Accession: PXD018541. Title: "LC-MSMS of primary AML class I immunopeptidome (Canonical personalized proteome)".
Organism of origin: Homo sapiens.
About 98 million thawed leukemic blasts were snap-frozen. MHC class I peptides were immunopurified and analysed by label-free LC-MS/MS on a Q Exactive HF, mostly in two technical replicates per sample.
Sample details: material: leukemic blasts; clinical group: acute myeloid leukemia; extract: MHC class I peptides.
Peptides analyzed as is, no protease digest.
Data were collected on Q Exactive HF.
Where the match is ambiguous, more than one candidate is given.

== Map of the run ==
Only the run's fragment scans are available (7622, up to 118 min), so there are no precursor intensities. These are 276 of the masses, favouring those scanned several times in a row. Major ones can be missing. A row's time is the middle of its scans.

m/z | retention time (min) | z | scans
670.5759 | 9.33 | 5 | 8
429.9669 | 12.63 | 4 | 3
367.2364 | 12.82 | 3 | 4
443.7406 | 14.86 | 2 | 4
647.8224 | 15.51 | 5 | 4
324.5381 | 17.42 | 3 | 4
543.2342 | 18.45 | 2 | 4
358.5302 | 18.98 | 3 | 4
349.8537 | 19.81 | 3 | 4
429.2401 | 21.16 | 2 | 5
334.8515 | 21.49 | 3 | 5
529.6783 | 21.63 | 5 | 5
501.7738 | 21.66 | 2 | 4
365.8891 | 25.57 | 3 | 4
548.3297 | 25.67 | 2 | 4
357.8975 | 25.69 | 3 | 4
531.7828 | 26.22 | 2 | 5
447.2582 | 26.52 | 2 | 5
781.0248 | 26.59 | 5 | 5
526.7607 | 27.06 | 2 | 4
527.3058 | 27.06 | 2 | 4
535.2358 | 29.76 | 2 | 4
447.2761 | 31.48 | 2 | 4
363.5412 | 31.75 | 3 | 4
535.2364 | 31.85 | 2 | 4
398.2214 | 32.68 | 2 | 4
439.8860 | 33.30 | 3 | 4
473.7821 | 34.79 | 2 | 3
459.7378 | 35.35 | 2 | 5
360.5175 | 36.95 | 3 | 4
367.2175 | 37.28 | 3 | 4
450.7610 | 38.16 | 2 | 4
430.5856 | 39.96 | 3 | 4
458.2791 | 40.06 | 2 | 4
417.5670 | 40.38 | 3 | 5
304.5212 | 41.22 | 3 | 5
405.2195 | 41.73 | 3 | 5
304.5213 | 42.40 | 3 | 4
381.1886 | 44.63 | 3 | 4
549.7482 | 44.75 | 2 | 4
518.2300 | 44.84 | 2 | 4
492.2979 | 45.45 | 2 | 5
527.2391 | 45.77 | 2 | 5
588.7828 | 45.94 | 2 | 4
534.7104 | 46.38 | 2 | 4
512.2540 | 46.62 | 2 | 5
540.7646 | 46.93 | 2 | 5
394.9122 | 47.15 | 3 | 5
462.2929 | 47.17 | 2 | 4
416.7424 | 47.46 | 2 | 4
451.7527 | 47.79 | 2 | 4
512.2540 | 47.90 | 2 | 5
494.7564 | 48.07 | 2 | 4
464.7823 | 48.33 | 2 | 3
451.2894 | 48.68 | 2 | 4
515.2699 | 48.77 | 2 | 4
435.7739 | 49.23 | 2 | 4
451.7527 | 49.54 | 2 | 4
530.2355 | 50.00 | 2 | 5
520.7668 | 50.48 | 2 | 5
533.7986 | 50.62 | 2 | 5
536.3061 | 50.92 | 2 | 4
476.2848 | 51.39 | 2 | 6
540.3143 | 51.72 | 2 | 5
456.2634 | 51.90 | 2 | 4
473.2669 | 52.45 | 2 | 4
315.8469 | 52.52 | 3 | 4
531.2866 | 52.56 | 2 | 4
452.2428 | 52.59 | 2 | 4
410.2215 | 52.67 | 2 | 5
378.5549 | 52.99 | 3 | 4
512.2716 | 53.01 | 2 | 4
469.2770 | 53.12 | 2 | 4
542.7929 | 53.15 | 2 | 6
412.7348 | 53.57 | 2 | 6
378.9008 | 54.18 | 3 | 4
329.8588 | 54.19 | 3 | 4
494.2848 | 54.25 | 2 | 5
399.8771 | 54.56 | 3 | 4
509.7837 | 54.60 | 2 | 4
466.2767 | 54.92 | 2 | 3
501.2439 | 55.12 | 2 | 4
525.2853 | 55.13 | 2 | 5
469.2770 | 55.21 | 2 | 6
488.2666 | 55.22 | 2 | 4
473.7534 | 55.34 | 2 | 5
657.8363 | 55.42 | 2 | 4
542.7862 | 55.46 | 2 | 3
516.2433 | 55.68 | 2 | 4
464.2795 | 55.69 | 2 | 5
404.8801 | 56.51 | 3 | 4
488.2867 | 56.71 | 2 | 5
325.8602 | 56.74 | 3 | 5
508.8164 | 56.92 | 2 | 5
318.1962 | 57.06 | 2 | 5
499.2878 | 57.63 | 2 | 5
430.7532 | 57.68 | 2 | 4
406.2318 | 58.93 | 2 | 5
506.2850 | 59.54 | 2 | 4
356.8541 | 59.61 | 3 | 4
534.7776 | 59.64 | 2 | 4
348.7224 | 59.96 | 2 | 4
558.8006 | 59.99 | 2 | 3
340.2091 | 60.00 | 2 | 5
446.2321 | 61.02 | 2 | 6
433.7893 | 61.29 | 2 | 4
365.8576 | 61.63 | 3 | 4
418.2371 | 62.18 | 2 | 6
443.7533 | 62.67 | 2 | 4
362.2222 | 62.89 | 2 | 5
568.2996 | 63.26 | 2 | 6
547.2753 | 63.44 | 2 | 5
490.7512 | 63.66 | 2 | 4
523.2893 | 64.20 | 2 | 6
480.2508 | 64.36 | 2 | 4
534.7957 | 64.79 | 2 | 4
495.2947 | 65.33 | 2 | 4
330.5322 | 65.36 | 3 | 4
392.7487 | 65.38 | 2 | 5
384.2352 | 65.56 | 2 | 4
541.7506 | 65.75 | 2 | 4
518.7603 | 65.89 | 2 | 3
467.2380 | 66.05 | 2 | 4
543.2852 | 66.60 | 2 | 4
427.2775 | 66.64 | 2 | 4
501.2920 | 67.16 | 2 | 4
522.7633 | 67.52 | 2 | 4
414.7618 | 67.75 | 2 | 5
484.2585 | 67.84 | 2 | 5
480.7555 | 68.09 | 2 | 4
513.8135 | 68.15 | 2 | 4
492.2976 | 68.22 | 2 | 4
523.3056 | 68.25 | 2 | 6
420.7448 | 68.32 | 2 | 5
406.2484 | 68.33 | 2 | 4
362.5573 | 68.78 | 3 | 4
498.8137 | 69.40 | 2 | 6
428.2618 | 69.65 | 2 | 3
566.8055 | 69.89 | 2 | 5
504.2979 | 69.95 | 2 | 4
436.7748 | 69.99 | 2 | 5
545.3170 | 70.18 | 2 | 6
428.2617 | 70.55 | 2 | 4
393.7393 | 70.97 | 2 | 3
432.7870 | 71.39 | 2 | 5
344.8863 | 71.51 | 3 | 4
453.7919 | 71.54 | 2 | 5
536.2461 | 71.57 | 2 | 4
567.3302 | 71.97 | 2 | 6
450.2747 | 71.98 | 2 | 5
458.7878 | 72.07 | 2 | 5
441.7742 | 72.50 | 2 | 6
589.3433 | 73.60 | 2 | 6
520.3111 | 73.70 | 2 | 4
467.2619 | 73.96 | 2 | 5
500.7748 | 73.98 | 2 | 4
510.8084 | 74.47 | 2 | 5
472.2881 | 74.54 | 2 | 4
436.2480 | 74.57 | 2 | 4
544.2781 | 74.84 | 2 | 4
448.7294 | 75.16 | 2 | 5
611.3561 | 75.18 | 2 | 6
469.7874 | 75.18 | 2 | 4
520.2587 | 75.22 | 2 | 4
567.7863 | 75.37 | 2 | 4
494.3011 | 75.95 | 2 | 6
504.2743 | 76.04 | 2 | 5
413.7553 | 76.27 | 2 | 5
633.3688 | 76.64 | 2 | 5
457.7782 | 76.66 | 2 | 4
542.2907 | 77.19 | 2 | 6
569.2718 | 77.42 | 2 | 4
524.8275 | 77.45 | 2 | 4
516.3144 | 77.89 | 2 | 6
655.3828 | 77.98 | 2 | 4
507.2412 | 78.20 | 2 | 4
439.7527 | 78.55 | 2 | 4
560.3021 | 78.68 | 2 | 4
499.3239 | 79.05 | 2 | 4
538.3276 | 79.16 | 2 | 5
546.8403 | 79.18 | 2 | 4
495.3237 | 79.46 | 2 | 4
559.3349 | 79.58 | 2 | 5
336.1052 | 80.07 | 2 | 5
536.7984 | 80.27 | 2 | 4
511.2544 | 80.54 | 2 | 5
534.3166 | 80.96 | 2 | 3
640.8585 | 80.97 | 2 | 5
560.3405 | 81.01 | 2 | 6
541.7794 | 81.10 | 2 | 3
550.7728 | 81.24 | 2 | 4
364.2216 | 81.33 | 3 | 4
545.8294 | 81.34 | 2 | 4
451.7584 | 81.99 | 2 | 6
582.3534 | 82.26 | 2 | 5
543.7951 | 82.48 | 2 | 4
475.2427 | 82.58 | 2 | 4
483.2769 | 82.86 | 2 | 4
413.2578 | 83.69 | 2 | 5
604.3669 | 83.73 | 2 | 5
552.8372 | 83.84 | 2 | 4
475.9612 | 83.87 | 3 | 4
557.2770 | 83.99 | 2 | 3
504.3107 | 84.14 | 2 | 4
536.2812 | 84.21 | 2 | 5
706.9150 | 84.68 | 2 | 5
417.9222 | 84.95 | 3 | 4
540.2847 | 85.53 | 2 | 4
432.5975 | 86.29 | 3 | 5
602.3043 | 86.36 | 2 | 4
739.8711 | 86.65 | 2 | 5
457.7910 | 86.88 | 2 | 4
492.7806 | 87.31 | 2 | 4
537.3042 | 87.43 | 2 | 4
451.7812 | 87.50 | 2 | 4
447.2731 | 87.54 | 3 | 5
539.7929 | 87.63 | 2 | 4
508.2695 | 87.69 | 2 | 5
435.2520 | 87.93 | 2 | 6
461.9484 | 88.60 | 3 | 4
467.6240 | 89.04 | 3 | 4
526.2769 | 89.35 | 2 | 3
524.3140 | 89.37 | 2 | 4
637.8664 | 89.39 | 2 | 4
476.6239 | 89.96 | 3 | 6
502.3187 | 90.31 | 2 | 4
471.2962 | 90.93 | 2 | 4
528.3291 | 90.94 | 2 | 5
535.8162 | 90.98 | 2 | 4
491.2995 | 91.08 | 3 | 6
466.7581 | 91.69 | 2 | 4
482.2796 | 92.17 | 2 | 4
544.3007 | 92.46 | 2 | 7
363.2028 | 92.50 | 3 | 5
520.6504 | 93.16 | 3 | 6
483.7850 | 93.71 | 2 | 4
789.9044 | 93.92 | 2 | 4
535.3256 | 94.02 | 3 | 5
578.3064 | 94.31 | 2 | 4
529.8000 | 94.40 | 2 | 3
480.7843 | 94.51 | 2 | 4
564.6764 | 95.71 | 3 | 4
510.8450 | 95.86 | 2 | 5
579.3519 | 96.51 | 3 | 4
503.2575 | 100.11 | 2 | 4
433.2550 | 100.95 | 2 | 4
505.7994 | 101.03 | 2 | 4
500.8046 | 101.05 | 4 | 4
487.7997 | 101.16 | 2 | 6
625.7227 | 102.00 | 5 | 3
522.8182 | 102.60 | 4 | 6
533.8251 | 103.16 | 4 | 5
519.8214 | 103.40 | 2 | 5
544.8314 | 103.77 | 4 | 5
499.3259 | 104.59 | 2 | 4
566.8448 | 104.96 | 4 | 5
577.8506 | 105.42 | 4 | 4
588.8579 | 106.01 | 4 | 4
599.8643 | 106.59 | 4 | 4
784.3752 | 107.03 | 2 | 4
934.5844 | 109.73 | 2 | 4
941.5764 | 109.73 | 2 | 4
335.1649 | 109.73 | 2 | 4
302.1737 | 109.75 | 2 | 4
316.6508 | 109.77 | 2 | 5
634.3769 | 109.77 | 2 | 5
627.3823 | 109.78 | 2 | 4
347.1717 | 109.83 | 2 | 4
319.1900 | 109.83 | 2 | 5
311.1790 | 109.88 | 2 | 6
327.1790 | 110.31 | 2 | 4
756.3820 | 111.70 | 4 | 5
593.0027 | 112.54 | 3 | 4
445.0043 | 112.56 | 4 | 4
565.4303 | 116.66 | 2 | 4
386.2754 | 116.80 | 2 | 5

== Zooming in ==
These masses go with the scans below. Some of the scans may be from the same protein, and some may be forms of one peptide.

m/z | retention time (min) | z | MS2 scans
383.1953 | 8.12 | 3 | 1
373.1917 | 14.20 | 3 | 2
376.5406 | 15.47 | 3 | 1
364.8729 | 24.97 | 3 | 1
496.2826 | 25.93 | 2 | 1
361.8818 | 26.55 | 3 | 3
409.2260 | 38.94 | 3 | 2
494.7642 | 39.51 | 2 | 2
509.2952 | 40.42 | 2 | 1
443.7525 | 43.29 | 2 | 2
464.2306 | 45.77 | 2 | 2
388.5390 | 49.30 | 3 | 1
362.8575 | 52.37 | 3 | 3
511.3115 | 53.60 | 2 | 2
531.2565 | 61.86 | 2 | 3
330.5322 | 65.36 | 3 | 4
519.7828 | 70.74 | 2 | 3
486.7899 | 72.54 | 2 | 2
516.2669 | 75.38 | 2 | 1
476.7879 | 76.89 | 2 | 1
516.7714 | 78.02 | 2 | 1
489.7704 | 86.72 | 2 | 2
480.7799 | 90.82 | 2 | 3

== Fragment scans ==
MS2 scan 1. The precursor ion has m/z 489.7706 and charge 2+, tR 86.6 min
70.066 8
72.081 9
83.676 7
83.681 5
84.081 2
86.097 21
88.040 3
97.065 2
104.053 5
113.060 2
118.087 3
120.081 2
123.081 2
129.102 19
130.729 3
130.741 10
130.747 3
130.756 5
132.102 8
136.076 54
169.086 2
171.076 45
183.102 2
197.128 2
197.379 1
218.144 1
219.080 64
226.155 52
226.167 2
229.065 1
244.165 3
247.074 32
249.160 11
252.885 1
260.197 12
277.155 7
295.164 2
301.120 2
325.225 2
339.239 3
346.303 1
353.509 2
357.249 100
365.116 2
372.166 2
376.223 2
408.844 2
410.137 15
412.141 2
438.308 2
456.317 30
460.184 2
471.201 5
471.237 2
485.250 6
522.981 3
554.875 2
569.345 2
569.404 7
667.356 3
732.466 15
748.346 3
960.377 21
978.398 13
Marked peaks: imm(P) at 70.066 | imm(V) at 72.081 | imm(K-NH3) at 84.081 | imm(L/I) at 86.097 | a(1) at 88.040 | imm(M) at 104.053 | y(1) at 132.102 | imm(Y) at 136.076 | VP internal at 197.128 | a(2) at 219.080 | PK internal at 226.155 | b(2)-H2O at 229.065 | b(2) at 247.074 | YL-CO internal at 249.160 | y(2) at 260.197 | YL internal at 277.155 | VPK internal at 325.225 | y(3)-H2O at 339.239 | y(3) at 357.249 | YLV internal at 376.223 | b(3) at 410.137 | y(4)-H2O at 438.308 | y(4) at 456.317 | y(5) at 569.404 | y(6) at 732.466
Proposed peptides:
#1 DMYLVPKL 99%
Protein: DNA-directed RNA polymerase III subunit RPC3 (POLR3C, Q9BUI4)

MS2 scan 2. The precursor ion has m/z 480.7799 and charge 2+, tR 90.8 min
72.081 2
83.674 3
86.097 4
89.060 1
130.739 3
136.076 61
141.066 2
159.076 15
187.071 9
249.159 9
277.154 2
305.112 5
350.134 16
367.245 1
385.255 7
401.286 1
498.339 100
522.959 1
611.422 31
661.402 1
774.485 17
Marked peaks: imm(L/I) at 86.097 | imm(Y) at 136.076 | a(2) at 159.076 | b(2) at 187.071 | YL-CO internal at 249.159 | YL internal at 277.154 | b(3) at 350.134 | PLR internal at 367.245 | y(3) at 401.286 | y(4) at 498.339 | y(5) at 611.422 | y(6) at 774.485
Proposed peptides:
#1 DAYLPLRL 99%
Protein: DNA polymerase delta catalytic subunit (POLD1, P28340)

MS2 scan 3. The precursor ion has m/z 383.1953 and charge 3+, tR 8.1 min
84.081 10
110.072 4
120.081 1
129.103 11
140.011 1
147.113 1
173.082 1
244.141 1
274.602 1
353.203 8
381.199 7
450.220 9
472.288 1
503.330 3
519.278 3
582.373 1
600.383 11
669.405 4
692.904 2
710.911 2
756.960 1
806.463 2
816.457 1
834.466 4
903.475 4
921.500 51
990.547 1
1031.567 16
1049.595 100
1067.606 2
Marked peaks: no ion series assigned
Proposed peptides: no peptide assigned

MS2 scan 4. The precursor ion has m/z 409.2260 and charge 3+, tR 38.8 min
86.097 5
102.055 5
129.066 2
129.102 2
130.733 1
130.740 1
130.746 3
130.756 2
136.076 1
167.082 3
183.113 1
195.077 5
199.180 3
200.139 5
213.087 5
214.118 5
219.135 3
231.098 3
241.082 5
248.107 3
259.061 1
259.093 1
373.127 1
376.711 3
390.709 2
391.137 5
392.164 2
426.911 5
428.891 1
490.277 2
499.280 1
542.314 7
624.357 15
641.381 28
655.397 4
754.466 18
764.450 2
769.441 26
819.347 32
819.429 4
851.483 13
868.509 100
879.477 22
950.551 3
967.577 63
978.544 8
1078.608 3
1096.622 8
Marked peaks: imm(L/I) at 86.097 | a(1) at 102.055 | VN internal at 214.118 | a(2) at 231.098 | b(2)-H2O at 241.082 | b(2) at 259.093 | y(5)-NH3 at 624.357 | y(5) at 641.381 | y(6) at 754.466 | y(7)-NH3 at 851.483 | y(7) at 868.509 | y(8)-NH3 at 950.551 | y(8) at 967.577 | y(9)-H2O at 1078.608 | y(9) at 1096.622
Proposed peptides:
#1 EEVNIPNRRV 99%
Protein: Methionine adenosyltransferase 2 subunit beta (MAT2B, Q9NZL9)

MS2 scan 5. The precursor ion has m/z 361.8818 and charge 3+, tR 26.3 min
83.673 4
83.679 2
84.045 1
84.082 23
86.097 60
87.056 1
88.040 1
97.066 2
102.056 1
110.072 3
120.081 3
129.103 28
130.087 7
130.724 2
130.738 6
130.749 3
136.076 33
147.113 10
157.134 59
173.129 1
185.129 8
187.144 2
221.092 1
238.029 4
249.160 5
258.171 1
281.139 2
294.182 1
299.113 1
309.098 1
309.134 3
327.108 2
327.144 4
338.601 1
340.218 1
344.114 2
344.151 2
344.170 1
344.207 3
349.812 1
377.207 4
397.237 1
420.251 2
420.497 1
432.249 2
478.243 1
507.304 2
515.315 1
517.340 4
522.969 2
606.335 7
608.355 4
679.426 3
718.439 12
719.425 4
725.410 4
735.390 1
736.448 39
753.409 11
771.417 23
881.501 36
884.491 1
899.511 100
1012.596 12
Marked peaks: imm(K-NH3) at 84.082 | imm(L/I) at 86.097 | imm(F) at 120.081 | y(1)-H2O at 129.103 | y(1)-NH3 at 130.087 | imm(Y) at 136.076 | y(1) at 147.113 | a(2) at 157.134 | b(2) at 185.129 | YG internal at 221.092 | y(2) at 294.182 | y(5)^2 at 340.218 | YGTR internal at 478.243 | y(5) at 679.426 | y(6)-H2O at 718.439 | y(6)-NH3 at 719.425 | y(6) at 736.448 | y(7)-H2O at 881.501 | y(7) at 899.511 | y(8) at 1012.596
Proposed peptides:
#1 AIYGTRKFK 99%
Protein: Macrophage-expressed gene 1 protein (MPEG1, Q2M385)

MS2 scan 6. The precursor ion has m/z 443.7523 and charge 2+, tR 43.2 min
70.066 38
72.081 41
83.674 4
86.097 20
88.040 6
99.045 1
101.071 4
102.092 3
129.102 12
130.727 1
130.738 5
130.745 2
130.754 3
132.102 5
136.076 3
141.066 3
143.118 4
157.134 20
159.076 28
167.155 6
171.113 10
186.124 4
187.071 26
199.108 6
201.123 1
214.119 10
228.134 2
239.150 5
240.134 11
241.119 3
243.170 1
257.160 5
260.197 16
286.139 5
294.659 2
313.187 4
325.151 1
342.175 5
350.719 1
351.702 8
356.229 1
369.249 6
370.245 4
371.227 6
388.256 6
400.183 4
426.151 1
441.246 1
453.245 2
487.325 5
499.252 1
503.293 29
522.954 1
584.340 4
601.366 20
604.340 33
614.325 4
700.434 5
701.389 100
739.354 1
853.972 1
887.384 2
Marked peaks: imm(V) at 72.081 | imm(L/I) at 86.097 | a(1) at 88.040 | imm(Q) at 101.071 | y(1) at 132.102 | a(2) at 159.076 | b(2) at 187.071 | y(2)-NH3 at 243.170 | y(2) at 260.197 | b(3) at 286.139 | VNV internal at 313.187 | NVQ internal at 342.175 | y(6)^2 at 350.719 | VQK internal at 356.229 | y(3)-H2O at 370.245 | y(3)-NH3 at 371.227 | y(3) at 388.256 | b(4) at 400.183 | VNVQ internal at 441.246 | y(4) at 487.325 | b(5) at 499.252 | y(5)-NH3 at 584.340 | y(5) at 601.366 | y(6) at 700.434
Proposed peptides:
#1 DAVNVQKI 98%
Protein: DNA-directed RNA polymerase II subunit RPB2 (POLR2B, P30876)

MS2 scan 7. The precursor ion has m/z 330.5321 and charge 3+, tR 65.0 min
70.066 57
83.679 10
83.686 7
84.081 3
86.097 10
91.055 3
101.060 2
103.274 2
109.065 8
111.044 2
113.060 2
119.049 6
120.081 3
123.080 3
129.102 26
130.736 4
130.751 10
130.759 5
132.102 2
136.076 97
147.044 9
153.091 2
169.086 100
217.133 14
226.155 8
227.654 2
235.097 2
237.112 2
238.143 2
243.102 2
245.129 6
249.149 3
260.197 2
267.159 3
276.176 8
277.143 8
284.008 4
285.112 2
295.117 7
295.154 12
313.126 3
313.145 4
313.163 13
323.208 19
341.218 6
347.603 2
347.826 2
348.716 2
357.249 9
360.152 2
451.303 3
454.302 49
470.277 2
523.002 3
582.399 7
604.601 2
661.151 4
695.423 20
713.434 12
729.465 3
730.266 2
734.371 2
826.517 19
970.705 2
Marked peaks: imm(P) at 70.066 | imm(K-NH3) at 84.081 | imm(L/I) at 86.097 | imm(F) at 120.081 | y(1) at 132.102 | imm(Y) at 136.076 | y(4)^2 at 227.654 | y(2) at 260.197 | y(7)^3 at 276.176 | KPP internal at 323.208 | y(3) at 357.249 | KPPK internal at 451.303 | y(4) at 454.302 | PFKP internal at 470.277 | y(5) at 582.399 | PFKPPK internal at 695.423 | y(6) at 729.465 | y(7) at 826.517
Proposed peptides:
#1 YPFKPPKI 99%
Protein: Ubiquitin-conjugating enzyme E2 L3 (UBE2L3, P68036) (or a close relative)

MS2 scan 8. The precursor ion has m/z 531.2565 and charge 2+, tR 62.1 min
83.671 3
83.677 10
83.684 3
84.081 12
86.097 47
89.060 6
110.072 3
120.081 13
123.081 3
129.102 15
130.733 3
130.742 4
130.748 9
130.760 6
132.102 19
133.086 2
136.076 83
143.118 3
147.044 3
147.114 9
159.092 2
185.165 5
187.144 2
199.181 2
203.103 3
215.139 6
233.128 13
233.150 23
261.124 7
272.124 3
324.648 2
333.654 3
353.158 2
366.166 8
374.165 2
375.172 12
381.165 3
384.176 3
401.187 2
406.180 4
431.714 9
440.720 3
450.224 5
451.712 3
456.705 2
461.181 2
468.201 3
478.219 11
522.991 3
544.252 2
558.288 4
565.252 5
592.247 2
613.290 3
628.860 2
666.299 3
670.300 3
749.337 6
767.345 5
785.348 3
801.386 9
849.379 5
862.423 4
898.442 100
Marked peaks: imm(L/I) at 86.097 | imm(H) at 110.072 | y(1) at 132.102 | imm(Y) at 136.076 | imm(W) at 159.092 | TT internal at 203.103 | y(2)-H2O at 215.139 | a(2) at 233.128 | y(2) at 233.150 | b(2) at 261.124 | GWH internal at 381.165 | b(7)-H2O^2 at 406.180 | y(8)-H2O^2 at 440.720 | b(8)-H2O^2 at 456.705 | GWHS internal at 468.201 | PGWH internal at 478.219 | y(5) at 558.288 | PGWHS internal at 565.252 | PGWHST internal at 666.299 | y(7) at 801.386 | y(8) at 898.442
Proposed peptides:
#1 YPGWHSTTI 98%
Protein: Transcriptional activator Myb (MYB, P10242)

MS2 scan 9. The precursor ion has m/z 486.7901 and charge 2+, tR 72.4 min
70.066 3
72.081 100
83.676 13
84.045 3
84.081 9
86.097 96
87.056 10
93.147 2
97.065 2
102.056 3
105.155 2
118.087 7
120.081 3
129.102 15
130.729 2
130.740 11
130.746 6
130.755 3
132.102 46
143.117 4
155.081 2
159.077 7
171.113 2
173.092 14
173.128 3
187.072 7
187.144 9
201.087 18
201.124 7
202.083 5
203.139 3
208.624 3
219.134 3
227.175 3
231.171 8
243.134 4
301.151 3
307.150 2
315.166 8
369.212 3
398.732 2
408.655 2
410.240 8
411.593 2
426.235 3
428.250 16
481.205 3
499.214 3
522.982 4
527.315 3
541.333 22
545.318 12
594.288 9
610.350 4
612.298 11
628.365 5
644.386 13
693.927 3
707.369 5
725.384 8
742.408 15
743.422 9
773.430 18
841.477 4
Marked peaks: imm(V) at 72.081 | imm(K-NH3) at 84.081 | imm(L/I) at 86.097 | imm(N) at 87.056 | y(1) at 132.102 | a(2) at 159.077 | LS-CO internal at 173.128 | b(2) at 187.072 | LS internal at 201.124 | SN internal at 202.083 | IL internal at 227.175 | y(2) at 231.171 | SNV internal at 301.151 | b(3) at 315.166 | b(4)-H2O at 410.240 | b(4) at 428.250 | y(5)-H2O at 527.315 | b(5) at 541.333 | b(6)-H2O at 610.350 | b(6) at 628.365 | b(7)-NH3 at 725.384 | b(7) at 742.408 | b(8) at 841.477
Proposed peptides:
#1 DAKILSNVI 99%
Protein: C-myc promoter-binding protein (DENND4A, Q7Z401)

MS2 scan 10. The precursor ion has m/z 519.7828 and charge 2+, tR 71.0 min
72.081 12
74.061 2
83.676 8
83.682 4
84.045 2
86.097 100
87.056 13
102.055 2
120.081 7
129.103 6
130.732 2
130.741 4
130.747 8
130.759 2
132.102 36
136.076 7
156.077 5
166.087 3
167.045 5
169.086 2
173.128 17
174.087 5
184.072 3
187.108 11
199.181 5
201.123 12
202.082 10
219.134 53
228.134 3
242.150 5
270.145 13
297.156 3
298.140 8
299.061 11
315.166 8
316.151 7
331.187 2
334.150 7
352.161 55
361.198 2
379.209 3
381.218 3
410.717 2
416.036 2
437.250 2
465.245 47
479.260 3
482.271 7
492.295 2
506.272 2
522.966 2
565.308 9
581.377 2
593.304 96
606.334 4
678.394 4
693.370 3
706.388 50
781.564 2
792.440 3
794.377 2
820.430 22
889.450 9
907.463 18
Marked peaks: imm(V) at 72.081 | imm(Q-NH3) at 84.045 | imm(L/I) at 86.097 | imm(N) at 87.056 | y(1) at 132.102 | NS-CO internal at 174.087 | NS-H2O internal at 184.072 | a(2) at 187.108 | y(2)-H2O at 201.123 | NS internal at 202.082 | y(2) at 219.134 | IN internal at 228.134 | IQ internal at 242.150 | b(5)^2 at 297.156 | y(3)-H2O at 315.166 | y(3)-NH3 at 316.151 | b(3)-H2O at 334.150 | b(3) at 352.161 | HIQ internal at 379.209 | b(7)^2 at 410.717 | a(4) at 437.250 | b(4) at 465.245 | HIQI internal at 492.295 | a(5) at 565.308 | b(5) at 593.304 | a(6) at 678.394 | b(6) at 706.388 | a(7) at 792.440 | b(7) at 820.430 | b(8)-H2O at 889.450 | b(8) at 907.463
Proposed peptides:
#1 DVHIQINSI 99%
Protein: E3 ubiquitin-protein ligase RNFT1 (RNFT1, Q5M7Z0)

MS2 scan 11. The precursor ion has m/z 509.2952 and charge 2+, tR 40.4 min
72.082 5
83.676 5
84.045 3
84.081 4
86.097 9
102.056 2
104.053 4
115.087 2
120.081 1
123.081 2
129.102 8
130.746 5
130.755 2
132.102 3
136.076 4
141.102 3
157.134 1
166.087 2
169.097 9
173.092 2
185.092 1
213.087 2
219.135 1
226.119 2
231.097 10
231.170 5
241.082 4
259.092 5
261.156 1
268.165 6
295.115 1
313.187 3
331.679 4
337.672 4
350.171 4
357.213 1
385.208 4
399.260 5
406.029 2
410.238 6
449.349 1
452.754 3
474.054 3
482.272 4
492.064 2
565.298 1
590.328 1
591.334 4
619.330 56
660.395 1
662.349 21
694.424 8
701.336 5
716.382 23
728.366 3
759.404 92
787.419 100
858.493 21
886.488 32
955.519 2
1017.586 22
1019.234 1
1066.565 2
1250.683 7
Marked peaks: imm(V) at 72.082 | imm(L/I) at 86.097 | y(1) at 132.102 | PA-CO internal at 141.102 | PA internal at 169.097 | y(2) at 231.170 | PAV internal at 268.165 | b(7)-H2O^2 at 385.208 | y(4) at 399.260 | y(8)^2 at 452.754 | b(4) at 482.272 | a(5) at 591.334 | b(5) at 619.330 | b(6) at 716.382 | b(7) at 787.419 | a(8) at 858.493 | b(8) at 886.488 | precursor at 1017.586
Proposed peptides:
#1 LPRDHPAVI 99%
Protein: CAAX prenyl protease 2 (RCE1, Q9Y256)

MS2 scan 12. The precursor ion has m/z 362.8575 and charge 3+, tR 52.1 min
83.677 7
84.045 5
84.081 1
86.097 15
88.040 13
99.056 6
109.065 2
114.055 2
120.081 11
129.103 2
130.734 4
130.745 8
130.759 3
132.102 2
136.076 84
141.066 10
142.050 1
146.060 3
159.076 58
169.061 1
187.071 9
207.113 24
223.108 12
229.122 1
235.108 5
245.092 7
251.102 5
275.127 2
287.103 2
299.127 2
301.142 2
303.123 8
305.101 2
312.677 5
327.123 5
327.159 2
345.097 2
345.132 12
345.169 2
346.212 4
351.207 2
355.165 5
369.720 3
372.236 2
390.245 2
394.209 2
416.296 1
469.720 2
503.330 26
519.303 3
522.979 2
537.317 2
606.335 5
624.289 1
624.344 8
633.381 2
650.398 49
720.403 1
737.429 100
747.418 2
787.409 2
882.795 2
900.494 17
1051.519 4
Marked peaks: imm(K-NH3) at 84.081 | imm(L/I) at 86.097 | a(1) at 88.040 | imm(F) at 120.081 | y(1) at 132.102 | imm(Y) at 136.076 | a(2) at 159.076 | b(2)-H2O at 169.061 | b(2) at 187.071 | AY-CO internal at 207.113 | YS-CO internal at 223.108 | AY internal at 235.108 | YS internal at 251.102 | SRK internal at 372.236 | y(3) at 416.296 | b(8)-NH3^2 at 469.720 | y(4) at 503.330 | FSRK internal at 519.303 | y(5) at 650.398 | y(6)-NH3 at 720.403 | y(6) at 737.429 | y(7) at 900.494
Proposed peptides:
#1 DAYSFSRKI 99%
Protein: Condensin complex subunit 1 (NCAPD2, Q15021)

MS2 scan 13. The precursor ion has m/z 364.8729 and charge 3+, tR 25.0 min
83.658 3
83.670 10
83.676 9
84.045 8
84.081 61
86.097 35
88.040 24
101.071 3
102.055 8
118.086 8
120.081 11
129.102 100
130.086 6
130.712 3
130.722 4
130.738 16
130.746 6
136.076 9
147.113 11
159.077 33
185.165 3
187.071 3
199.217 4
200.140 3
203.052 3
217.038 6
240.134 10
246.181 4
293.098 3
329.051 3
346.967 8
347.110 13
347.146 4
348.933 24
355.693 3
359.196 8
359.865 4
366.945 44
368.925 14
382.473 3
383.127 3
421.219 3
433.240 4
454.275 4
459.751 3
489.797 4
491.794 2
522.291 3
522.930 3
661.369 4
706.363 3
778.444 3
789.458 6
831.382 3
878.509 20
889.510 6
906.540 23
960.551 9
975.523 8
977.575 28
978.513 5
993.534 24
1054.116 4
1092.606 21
Marked peaks: imm(E-H2O) at 84.045 | imm(K-NH3) at 84.081 | a(1) at 88.040 | imm(Q) at 101.071 | imm(E) at 102.055 | y(1) at 118.086 | imm(F) at 120.081 | a(2) at 159.077 | b(2) at 187.071 | y(2) at 246.181 | precursor-NH3^3 at 359.196 | y(4) at 522.291 | y(6) at 778.444 | y(7)-NH3 at 889.510 | y(7) at 906.540 | y(8)-NH3 at 960.551 | b(8) at 975.523 | y(8) at 977.575 | precursor at 1092.606
Proposed peptides:
#1 DAKKQFEKV 99%
Protein: Arf-GAP with coiled-coil, ANK repeat and PH domain-containing protein 2 (ACAP2, Q15057)

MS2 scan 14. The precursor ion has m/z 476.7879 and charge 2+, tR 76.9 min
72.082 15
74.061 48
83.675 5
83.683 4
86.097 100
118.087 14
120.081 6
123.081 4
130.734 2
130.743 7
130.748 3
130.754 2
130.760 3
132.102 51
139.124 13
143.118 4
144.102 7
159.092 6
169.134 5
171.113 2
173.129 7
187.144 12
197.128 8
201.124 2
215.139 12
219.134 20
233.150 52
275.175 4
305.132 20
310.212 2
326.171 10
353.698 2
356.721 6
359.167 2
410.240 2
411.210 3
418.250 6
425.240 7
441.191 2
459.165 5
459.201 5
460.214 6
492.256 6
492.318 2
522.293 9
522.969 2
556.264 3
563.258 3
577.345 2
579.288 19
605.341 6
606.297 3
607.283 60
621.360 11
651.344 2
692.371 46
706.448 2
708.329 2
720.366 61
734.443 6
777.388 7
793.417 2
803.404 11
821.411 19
Marked peaks: imm(V) at 72.082 | imm(T) at 74.061 | imm(L/I) at 86.097 | y(1) at 118.087 | a(2) at 169.134 | b(2) at 197.128 | y(2)-H2O at 201.124 | y(2) at 219.134 | PVL internal at 310.212 | PVE internal at 326.171 | b(4) at 425.240 | b(5) at 522.293 | b(6) at 621.360 | a(7) at 706.448 | b(7) at 734.443
Proposed peptides:
#1 VPVEPVLTV 90%
Protein: Pinin (PNN, Q9H307)

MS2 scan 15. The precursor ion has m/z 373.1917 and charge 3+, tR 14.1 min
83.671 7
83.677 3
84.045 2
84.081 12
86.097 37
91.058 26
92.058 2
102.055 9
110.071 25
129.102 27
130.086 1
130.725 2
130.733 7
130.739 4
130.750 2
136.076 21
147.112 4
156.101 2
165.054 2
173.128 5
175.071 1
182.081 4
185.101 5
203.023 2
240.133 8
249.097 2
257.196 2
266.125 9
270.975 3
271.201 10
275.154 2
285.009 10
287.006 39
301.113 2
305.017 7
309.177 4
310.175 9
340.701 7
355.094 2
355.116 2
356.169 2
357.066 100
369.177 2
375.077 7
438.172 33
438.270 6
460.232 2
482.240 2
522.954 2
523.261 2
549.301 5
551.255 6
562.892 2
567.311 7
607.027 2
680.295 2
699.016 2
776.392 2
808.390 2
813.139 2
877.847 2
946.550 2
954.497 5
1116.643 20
Marked peaks: imm(E-H2O) at 84.045 | imm(K-NH3) at 84.081 | imm(L/I) at 86.097 | imm(E) at 102.055 | imm(H) at 110.071 | imm(Y) at 136.076 | y(1) at 182.081 | b(2)-NH3 at 249.097 | b(2) at 266.125 | y(4)-H2O^2 at 275.154 | QGD internal at 301.113 | y(2) at 310.175 | y(5)^2 at 340.701 | b(4) at 438.172 | y(3) at 438.270 | b(8)-NH3^2 at 460.232 | y(8)-NH3^2 at 482.240 | a(5) at 523.261 | y(4)-H2O at 549.301 | b(5) at 551.255 | y(4) at 567.311 | b(6) at 680.295 | b(7) at 808.390
Proposed peptides:
#1 HQGDIEKKY 99%
Protein: High affinity 3',5'-cyclic-AMP phosphodiesterase 7A (PDE7A, Q13946)

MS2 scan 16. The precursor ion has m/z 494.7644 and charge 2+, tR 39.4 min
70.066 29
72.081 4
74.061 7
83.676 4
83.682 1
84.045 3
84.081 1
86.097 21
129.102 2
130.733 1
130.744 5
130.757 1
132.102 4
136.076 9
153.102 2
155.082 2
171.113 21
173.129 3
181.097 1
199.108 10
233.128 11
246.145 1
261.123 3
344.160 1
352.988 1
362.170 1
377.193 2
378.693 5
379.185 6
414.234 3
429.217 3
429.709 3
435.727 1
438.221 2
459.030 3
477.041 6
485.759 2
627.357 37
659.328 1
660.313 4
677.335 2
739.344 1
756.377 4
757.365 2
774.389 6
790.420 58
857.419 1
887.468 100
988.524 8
Marked peaks: imm(P) at 70.066 | a(1) at 74.061 | imm(L/I) at 86.097 | y(1) at 132.102 | imm(Y) at 136.076 | a(2) at 171.113 | b(2)-H2O at 181.097 | b(2) at 199.108 | PY-CO internal at 233.128 | y(2) at 246.145 | PY internal at 261.123 | b(3)-H2O at 344.160 | b(3) at 362.170 | YGR internal at 377.193 | y(4) at 414.234 | b(8)^2 at 429.217 | y(8)-NH3^2 at 435.727 | precursor-H2O^2 at 485.759 | y(6) at 627.357 | y(7) at 790.420 | b(8) at 857.419 | y(8) at 887.468 | precursor at 988.524
Proposed peptides:
#1 TPYGRPANI 99%
Protein: C-myc promoter-binding protein (DENND4A, Q7Z401)

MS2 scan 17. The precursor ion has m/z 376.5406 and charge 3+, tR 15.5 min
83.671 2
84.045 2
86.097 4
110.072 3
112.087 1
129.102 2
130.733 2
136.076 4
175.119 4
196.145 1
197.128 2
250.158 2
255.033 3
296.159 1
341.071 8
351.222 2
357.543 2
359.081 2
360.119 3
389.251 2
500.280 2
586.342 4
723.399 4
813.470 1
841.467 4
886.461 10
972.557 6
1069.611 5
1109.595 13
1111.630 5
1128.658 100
Marked peaks: imm(Q-NH3) at 84.045 | imm(L/I) at 86.097 | imm(H) at 110.072 | imm(R-NH3) at 112.087 | imm(Y) at 136.076 | y(1) at 175.119 | y(4)^2 at 250.158 | y(7)^3 at 296.159 | y(8)^2 at 500.280 | y(5) at 586.342 | y(6) at 723.399 | y(7) at 886.461
Proposed peptides:
#1 QLYHSPARR 99%
Protein: ELAV-like protein 1 (ELAVL1, Q15717)

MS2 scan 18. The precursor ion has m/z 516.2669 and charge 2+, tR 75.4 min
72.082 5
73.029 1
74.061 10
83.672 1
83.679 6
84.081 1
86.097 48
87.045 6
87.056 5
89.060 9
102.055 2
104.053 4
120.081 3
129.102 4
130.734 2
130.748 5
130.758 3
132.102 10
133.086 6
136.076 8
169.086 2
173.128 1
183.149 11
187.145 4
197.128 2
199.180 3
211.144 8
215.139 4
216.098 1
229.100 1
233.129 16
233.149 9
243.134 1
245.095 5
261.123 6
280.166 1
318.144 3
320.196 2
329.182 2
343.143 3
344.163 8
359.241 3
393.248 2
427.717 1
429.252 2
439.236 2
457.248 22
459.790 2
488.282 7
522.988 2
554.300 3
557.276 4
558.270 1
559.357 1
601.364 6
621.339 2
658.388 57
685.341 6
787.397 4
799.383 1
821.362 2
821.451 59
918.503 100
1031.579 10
Marked peaks: imm(V) at 72.082 | imm(T) at 74.061 | imm(L/I) at 86.097 | imm(N) at 87.056 | imm(M) at 104.053 | y(1) at 132.102 | y(2)-H2O at 215.139 | y(2) at 233.149 | b(2) at 245.095 | b(3)-CH4SO at 280.166 | y(3)-H2O at 329.182 | PMN internal at 343.143 | b(3) at 344.163 | b(4)-CH4SO at 393.248 | a(4) at 429.252 | b(4)-H2O at 439.236 | b(4) at 457.248 | b(5) at 554.300 | y(5)-H2O at 557.276 | b(6)-CH4SO at 621.339 | b(6) at 685.341 | b(7) at 799.383
Proposed peptides:
#1 M[+15.9949]PVIPMNTI 99%
Protein: UDP-N-acetylglucosamine--peptide N-acetylglucosaminyltransferase 110 kDa subunit (OGT, O15294)
Looks chimeric with: LPYGLERAI, 2+, precursor 516.30. Ions: b(2) at 211.144 | y(3) at 359.241 | y(4) at 488.282 | y(5) at 601.364 | y(6) at 658.388 | y(7) at 821.451 | y(8) at 918.503

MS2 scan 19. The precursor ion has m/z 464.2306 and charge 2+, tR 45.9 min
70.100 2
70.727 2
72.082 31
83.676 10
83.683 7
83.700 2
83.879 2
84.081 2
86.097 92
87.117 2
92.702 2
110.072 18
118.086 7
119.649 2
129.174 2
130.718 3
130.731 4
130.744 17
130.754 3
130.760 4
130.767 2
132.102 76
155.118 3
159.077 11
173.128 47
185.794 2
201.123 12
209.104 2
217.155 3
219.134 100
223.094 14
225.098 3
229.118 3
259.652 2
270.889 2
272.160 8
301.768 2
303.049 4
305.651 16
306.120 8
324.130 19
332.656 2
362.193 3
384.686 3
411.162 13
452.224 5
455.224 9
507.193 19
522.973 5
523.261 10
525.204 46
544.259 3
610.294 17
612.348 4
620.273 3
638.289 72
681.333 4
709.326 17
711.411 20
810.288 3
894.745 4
Marked peaks: imm(L/I) at 86.097 | imm(H) at 110.072 | y(1) at 132.102 | a(2) at 159.077 | y(2)-H2O at 201.123 | AH internal at 209.104 | y(2) at 219.134 | HS internal at 225.098 | y(3)-H2O at 272.160 | b(3)-H2O at 306.120 | b(3) at 324.130 | y(7)-H2O^2 at 362.193 | b(4) at 411.162 | HSNL internal at 452.224 | precursor-H2O^2 at 455.224 | b(5)-H2O at 507.193 | b(5) at 525.204 | a(6) at 610.294 | b(6)-H2O at 620.273 | b(6) at 638.289 | a(7) at 681.333 | b(7) at 709.326
Proposed peptides:
#1 DAHSNLASI 99%
Protein: UDP-N-acetylglucosamine--peptide N-acetylglucosaminyltransferase 110 kDa subunit (OGT, O15294)

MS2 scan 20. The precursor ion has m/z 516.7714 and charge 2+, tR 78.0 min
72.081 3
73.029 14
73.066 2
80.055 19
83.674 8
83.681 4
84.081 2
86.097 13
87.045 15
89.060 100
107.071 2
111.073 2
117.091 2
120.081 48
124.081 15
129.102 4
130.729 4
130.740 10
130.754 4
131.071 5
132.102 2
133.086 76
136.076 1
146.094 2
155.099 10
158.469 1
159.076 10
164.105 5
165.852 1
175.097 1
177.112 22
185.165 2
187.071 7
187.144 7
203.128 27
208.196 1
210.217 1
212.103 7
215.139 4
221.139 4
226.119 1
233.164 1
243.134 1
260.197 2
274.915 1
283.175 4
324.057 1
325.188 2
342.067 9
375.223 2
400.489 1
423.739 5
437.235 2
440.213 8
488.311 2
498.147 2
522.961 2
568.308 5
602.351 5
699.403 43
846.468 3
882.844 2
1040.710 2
Marked peaks: imm(K-NH3) at 84.081 | imm(L/I) at 86.097 | imm(F) at 120.081 | y(1) at 132.102 | a(2) at 159.076 | b(2) at 187.071 | y(2) at 260.197 | PNI internal at 325.188 | y(3) at 375.223 | y(7)^2 at 423.739 | PNID internal at 440.213 | y(4) at 488.311 | PNIDK internal at 568.308 | y(5) at 602.351 | y(6) at 699.403 | y(7) at 846.468
Proposed peptides:
#1 DAFPNIDKI 95%
Protein: Alpha/beta hydrolase domain-containing protein 17B (ABHD17B, Q5VST6)

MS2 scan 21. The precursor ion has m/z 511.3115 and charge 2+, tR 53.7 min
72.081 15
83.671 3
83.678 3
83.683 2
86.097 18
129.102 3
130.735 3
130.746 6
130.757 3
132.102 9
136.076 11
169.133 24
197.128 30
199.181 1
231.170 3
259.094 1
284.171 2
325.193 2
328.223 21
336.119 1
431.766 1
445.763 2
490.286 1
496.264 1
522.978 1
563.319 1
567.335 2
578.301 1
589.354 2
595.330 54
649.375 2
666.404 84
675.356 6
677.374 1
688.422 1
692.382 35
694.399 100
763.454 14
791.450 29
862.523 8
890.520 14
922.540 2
Marked peaks: imm(V) at 72.081 | imm(L/I) at 86.097 | y(1) at 132.102 | a(2) at 169.133 | b(2) at 197.128 | y(2) at 231.170 | y(3) at 328.223 | b(8)^2 at 445.763 | PRQN internal at 496.264 | a(5) at 567.335 | b(5)-NH3 at 578.301 | b(5) at 595.330 | a(6) at 666.404 | b(6)-NH3 at 677.374 | PRQNVP internal at 692.382 | b(6) at 694.399 | a(7) at 763.454 | b(7) at 791.450 | a(8) at 862.523 | b(8) at 890.520 | y(8) at 922.540
Proposed peptides:
#1 VPRQNVPVI 99%
Protein: Epidermal growth factor receptor kinase substrate 8 (EPS8, Q12929)
Looks chimeric with: DGYVVKETI, 2+, precursor 512.27. Ions: b(3) at 336.119 | y(4) at 490.286 | y(5) at 589.354 | y(6) at 688.422

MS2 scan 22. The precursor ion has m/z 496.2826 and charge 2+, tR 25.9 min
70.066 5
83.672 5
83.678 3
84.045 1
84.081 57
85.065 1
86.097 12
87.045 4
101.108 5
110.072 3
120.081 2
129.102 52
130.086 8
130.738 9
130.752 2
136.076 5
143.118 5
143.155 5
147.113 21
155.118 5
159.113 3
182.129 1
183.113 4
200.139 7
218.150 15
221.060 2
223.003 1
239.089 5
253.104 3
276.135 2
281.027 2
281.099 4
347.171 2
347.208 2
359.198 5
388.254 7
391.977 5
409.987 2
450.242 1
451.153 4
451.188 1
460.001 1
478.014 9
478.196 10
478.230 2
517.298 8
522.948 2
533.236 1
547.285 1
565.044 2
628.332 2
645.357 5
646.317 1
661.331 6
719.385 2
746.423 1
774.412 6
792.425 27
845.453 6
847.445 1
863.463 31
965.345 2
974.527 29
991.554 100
Marked peaks: imm(E-H2O) at 84.045 | imm(K-NH3) at 84.081 | imm(L/I) at 86.097 | a(1) at 101.108 | imm(F) at 120.081 | y(1)-H2O at 129.102 | y(1)-NH3 at 130.086 | y(1) at 147.113 | b(2)-H2O at 182.129 | b(2)-NH3 at 183.113 | b(2) at 200.139 | y(2) at 218.150 | AFQ internal at 347.171 | b(3) at 347.208 | y(4) at 388.254 | y(5) at 517.298 | y(6)-NH3 at 628.332 | y(6) at 645.357 | b(6) at 661.331 | a(7) at 746.423 | b(7) at 774.412 | y(7) at 792.425 | b(8) at 845.453 | y(8) at 863.463 | precursor at 991.554
Proposed peptides:
#1 KAFQEGIAK 99%
Protein: Tyrosine-protein kinase BAZ1B (BAZ1B, Q9UIG0)

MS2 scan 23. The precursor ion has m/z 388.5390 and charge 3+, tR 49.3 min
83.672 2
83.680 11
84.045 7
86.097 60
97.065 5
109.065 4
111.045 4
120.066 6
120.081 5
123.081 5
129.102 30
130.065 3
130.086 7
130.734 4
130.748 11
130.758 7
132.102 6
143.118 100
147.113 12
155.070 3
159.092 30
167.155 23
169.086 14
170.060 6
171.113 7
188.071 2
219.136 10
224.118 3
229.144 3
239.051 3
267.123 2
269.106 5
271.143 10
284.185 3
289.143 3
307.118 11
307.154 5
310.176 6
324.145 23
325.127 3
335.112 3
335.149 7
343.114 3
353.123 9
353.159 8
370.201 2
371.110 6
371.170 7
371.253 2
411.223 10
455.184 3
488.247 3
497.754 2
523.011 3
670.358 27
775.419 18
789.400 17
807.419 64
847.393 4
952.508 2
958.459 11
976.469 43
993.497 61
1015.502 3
Marked peaks: imm(L/I) at 86.097 | y(1)-H2O at 129.102 | y(1)-NH3 at 130.086 | a(2) at 143.118 | y(1) at 147.113 | imm(W) at 159.092 | b(2) at 171.113 | HM internal at 269.106 | y(2) at 310.176 | WH internal at 324.145 | y(3) at 411.223 | WHM internal at 455.184 | y(7)-H2O^2 at 488.247 | y(5) at 670.358 | y(6)-H2O at 789.400 | y(6) at 807.419 | y(7)-NH3 at 976.469 | y(7) at 993.497
Proposed peptides:
#1 GLWHMKTYK 99%
Protein: Malignant T-cell-amplified sequence 1 (MCTS1, Q9ULC4) (or a close relative)

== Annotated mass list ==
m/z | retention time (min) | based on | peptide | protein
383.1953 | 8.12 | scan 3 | not assigned | -
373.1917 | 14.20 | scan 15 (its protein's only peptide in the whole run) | HQGDIEKKY | PDE7A (rests on one peptide)
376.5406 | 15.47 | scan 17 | QLYHSPARR | ELAVL1
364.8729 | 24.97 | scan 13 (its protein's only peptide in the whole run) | DAKKQFEKV | ACAP2 (rests on one peptide)
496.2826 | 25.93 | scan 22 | KAFQEGIAK | BAZ1B
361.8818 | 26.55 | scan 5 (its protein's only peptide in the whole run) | AIYGTRKFK | MPEG1 (rests on one peptide)
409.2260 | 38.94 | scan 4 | EEVNIPNRRV | MAT2B
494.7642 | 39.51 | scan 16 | TPYGRPANI | DENND4A
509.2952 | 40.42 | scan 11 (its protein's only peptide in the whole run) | LPRDHPAVI | RCE1 (rests on one peptide)
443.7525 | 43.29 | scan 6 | DAVNVQKI | POLR2B
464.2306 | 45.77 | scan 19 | DAHSNLASI | OGT
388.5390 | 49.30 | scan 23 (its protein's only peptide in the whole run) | GLWHMKTYK | MCTS1 (or a close relative) (rests on one peptide)
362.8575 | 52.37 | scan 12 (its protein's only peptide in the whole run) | DAYSFSRKI | NCAPD2 (rests on one peptide)
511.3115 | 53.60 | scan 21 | VPRQNVPVI | EPS8
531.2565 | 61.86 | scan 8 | YPGWHSTTI | MYB
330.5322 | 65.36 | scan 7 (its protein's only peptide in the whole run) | YPFKPPKI | UBE2L3 (or a close relative) (rests on one peptide)
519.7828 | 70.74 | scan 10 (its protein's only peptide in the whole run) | DVHIQINSI | RNFT1 (rests on one peptide)
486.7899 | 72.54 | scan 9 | DAKILSNVI | DENND4A
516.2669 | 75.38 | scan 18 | M[+15.9949]PVIPMNTI | OGT
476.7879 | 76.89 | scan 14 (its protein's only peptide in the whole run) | VPVEPVLTV | PNN (rests on one peptide)
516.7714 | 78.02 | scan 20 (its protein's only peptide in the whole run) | DAFPNIDKI | ABHD17B (rests on one peptide)
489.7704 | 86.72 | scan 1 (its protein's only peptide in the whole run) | DMYLVPKL | POLR3C (rests on one peptide)
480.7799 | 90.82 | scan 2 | DAYLPLRL | POLD1

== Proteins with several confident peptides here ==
- Scans 9 and 16: 2 peptides of C-myc promoter-binding protein (DENND4A, Q7Z401). These scans cover residues 123-131 and 1063-1071 of its 1863 residues.
- Scans 18 and 19: 2 peptides of UDP-N-acetylglucosamine--peptide N-acetylglucosaminyltransferase 110 kDa subunit (OGT, O15294). These scans cover residues 430-438 and 774-782 of its 1046 residues.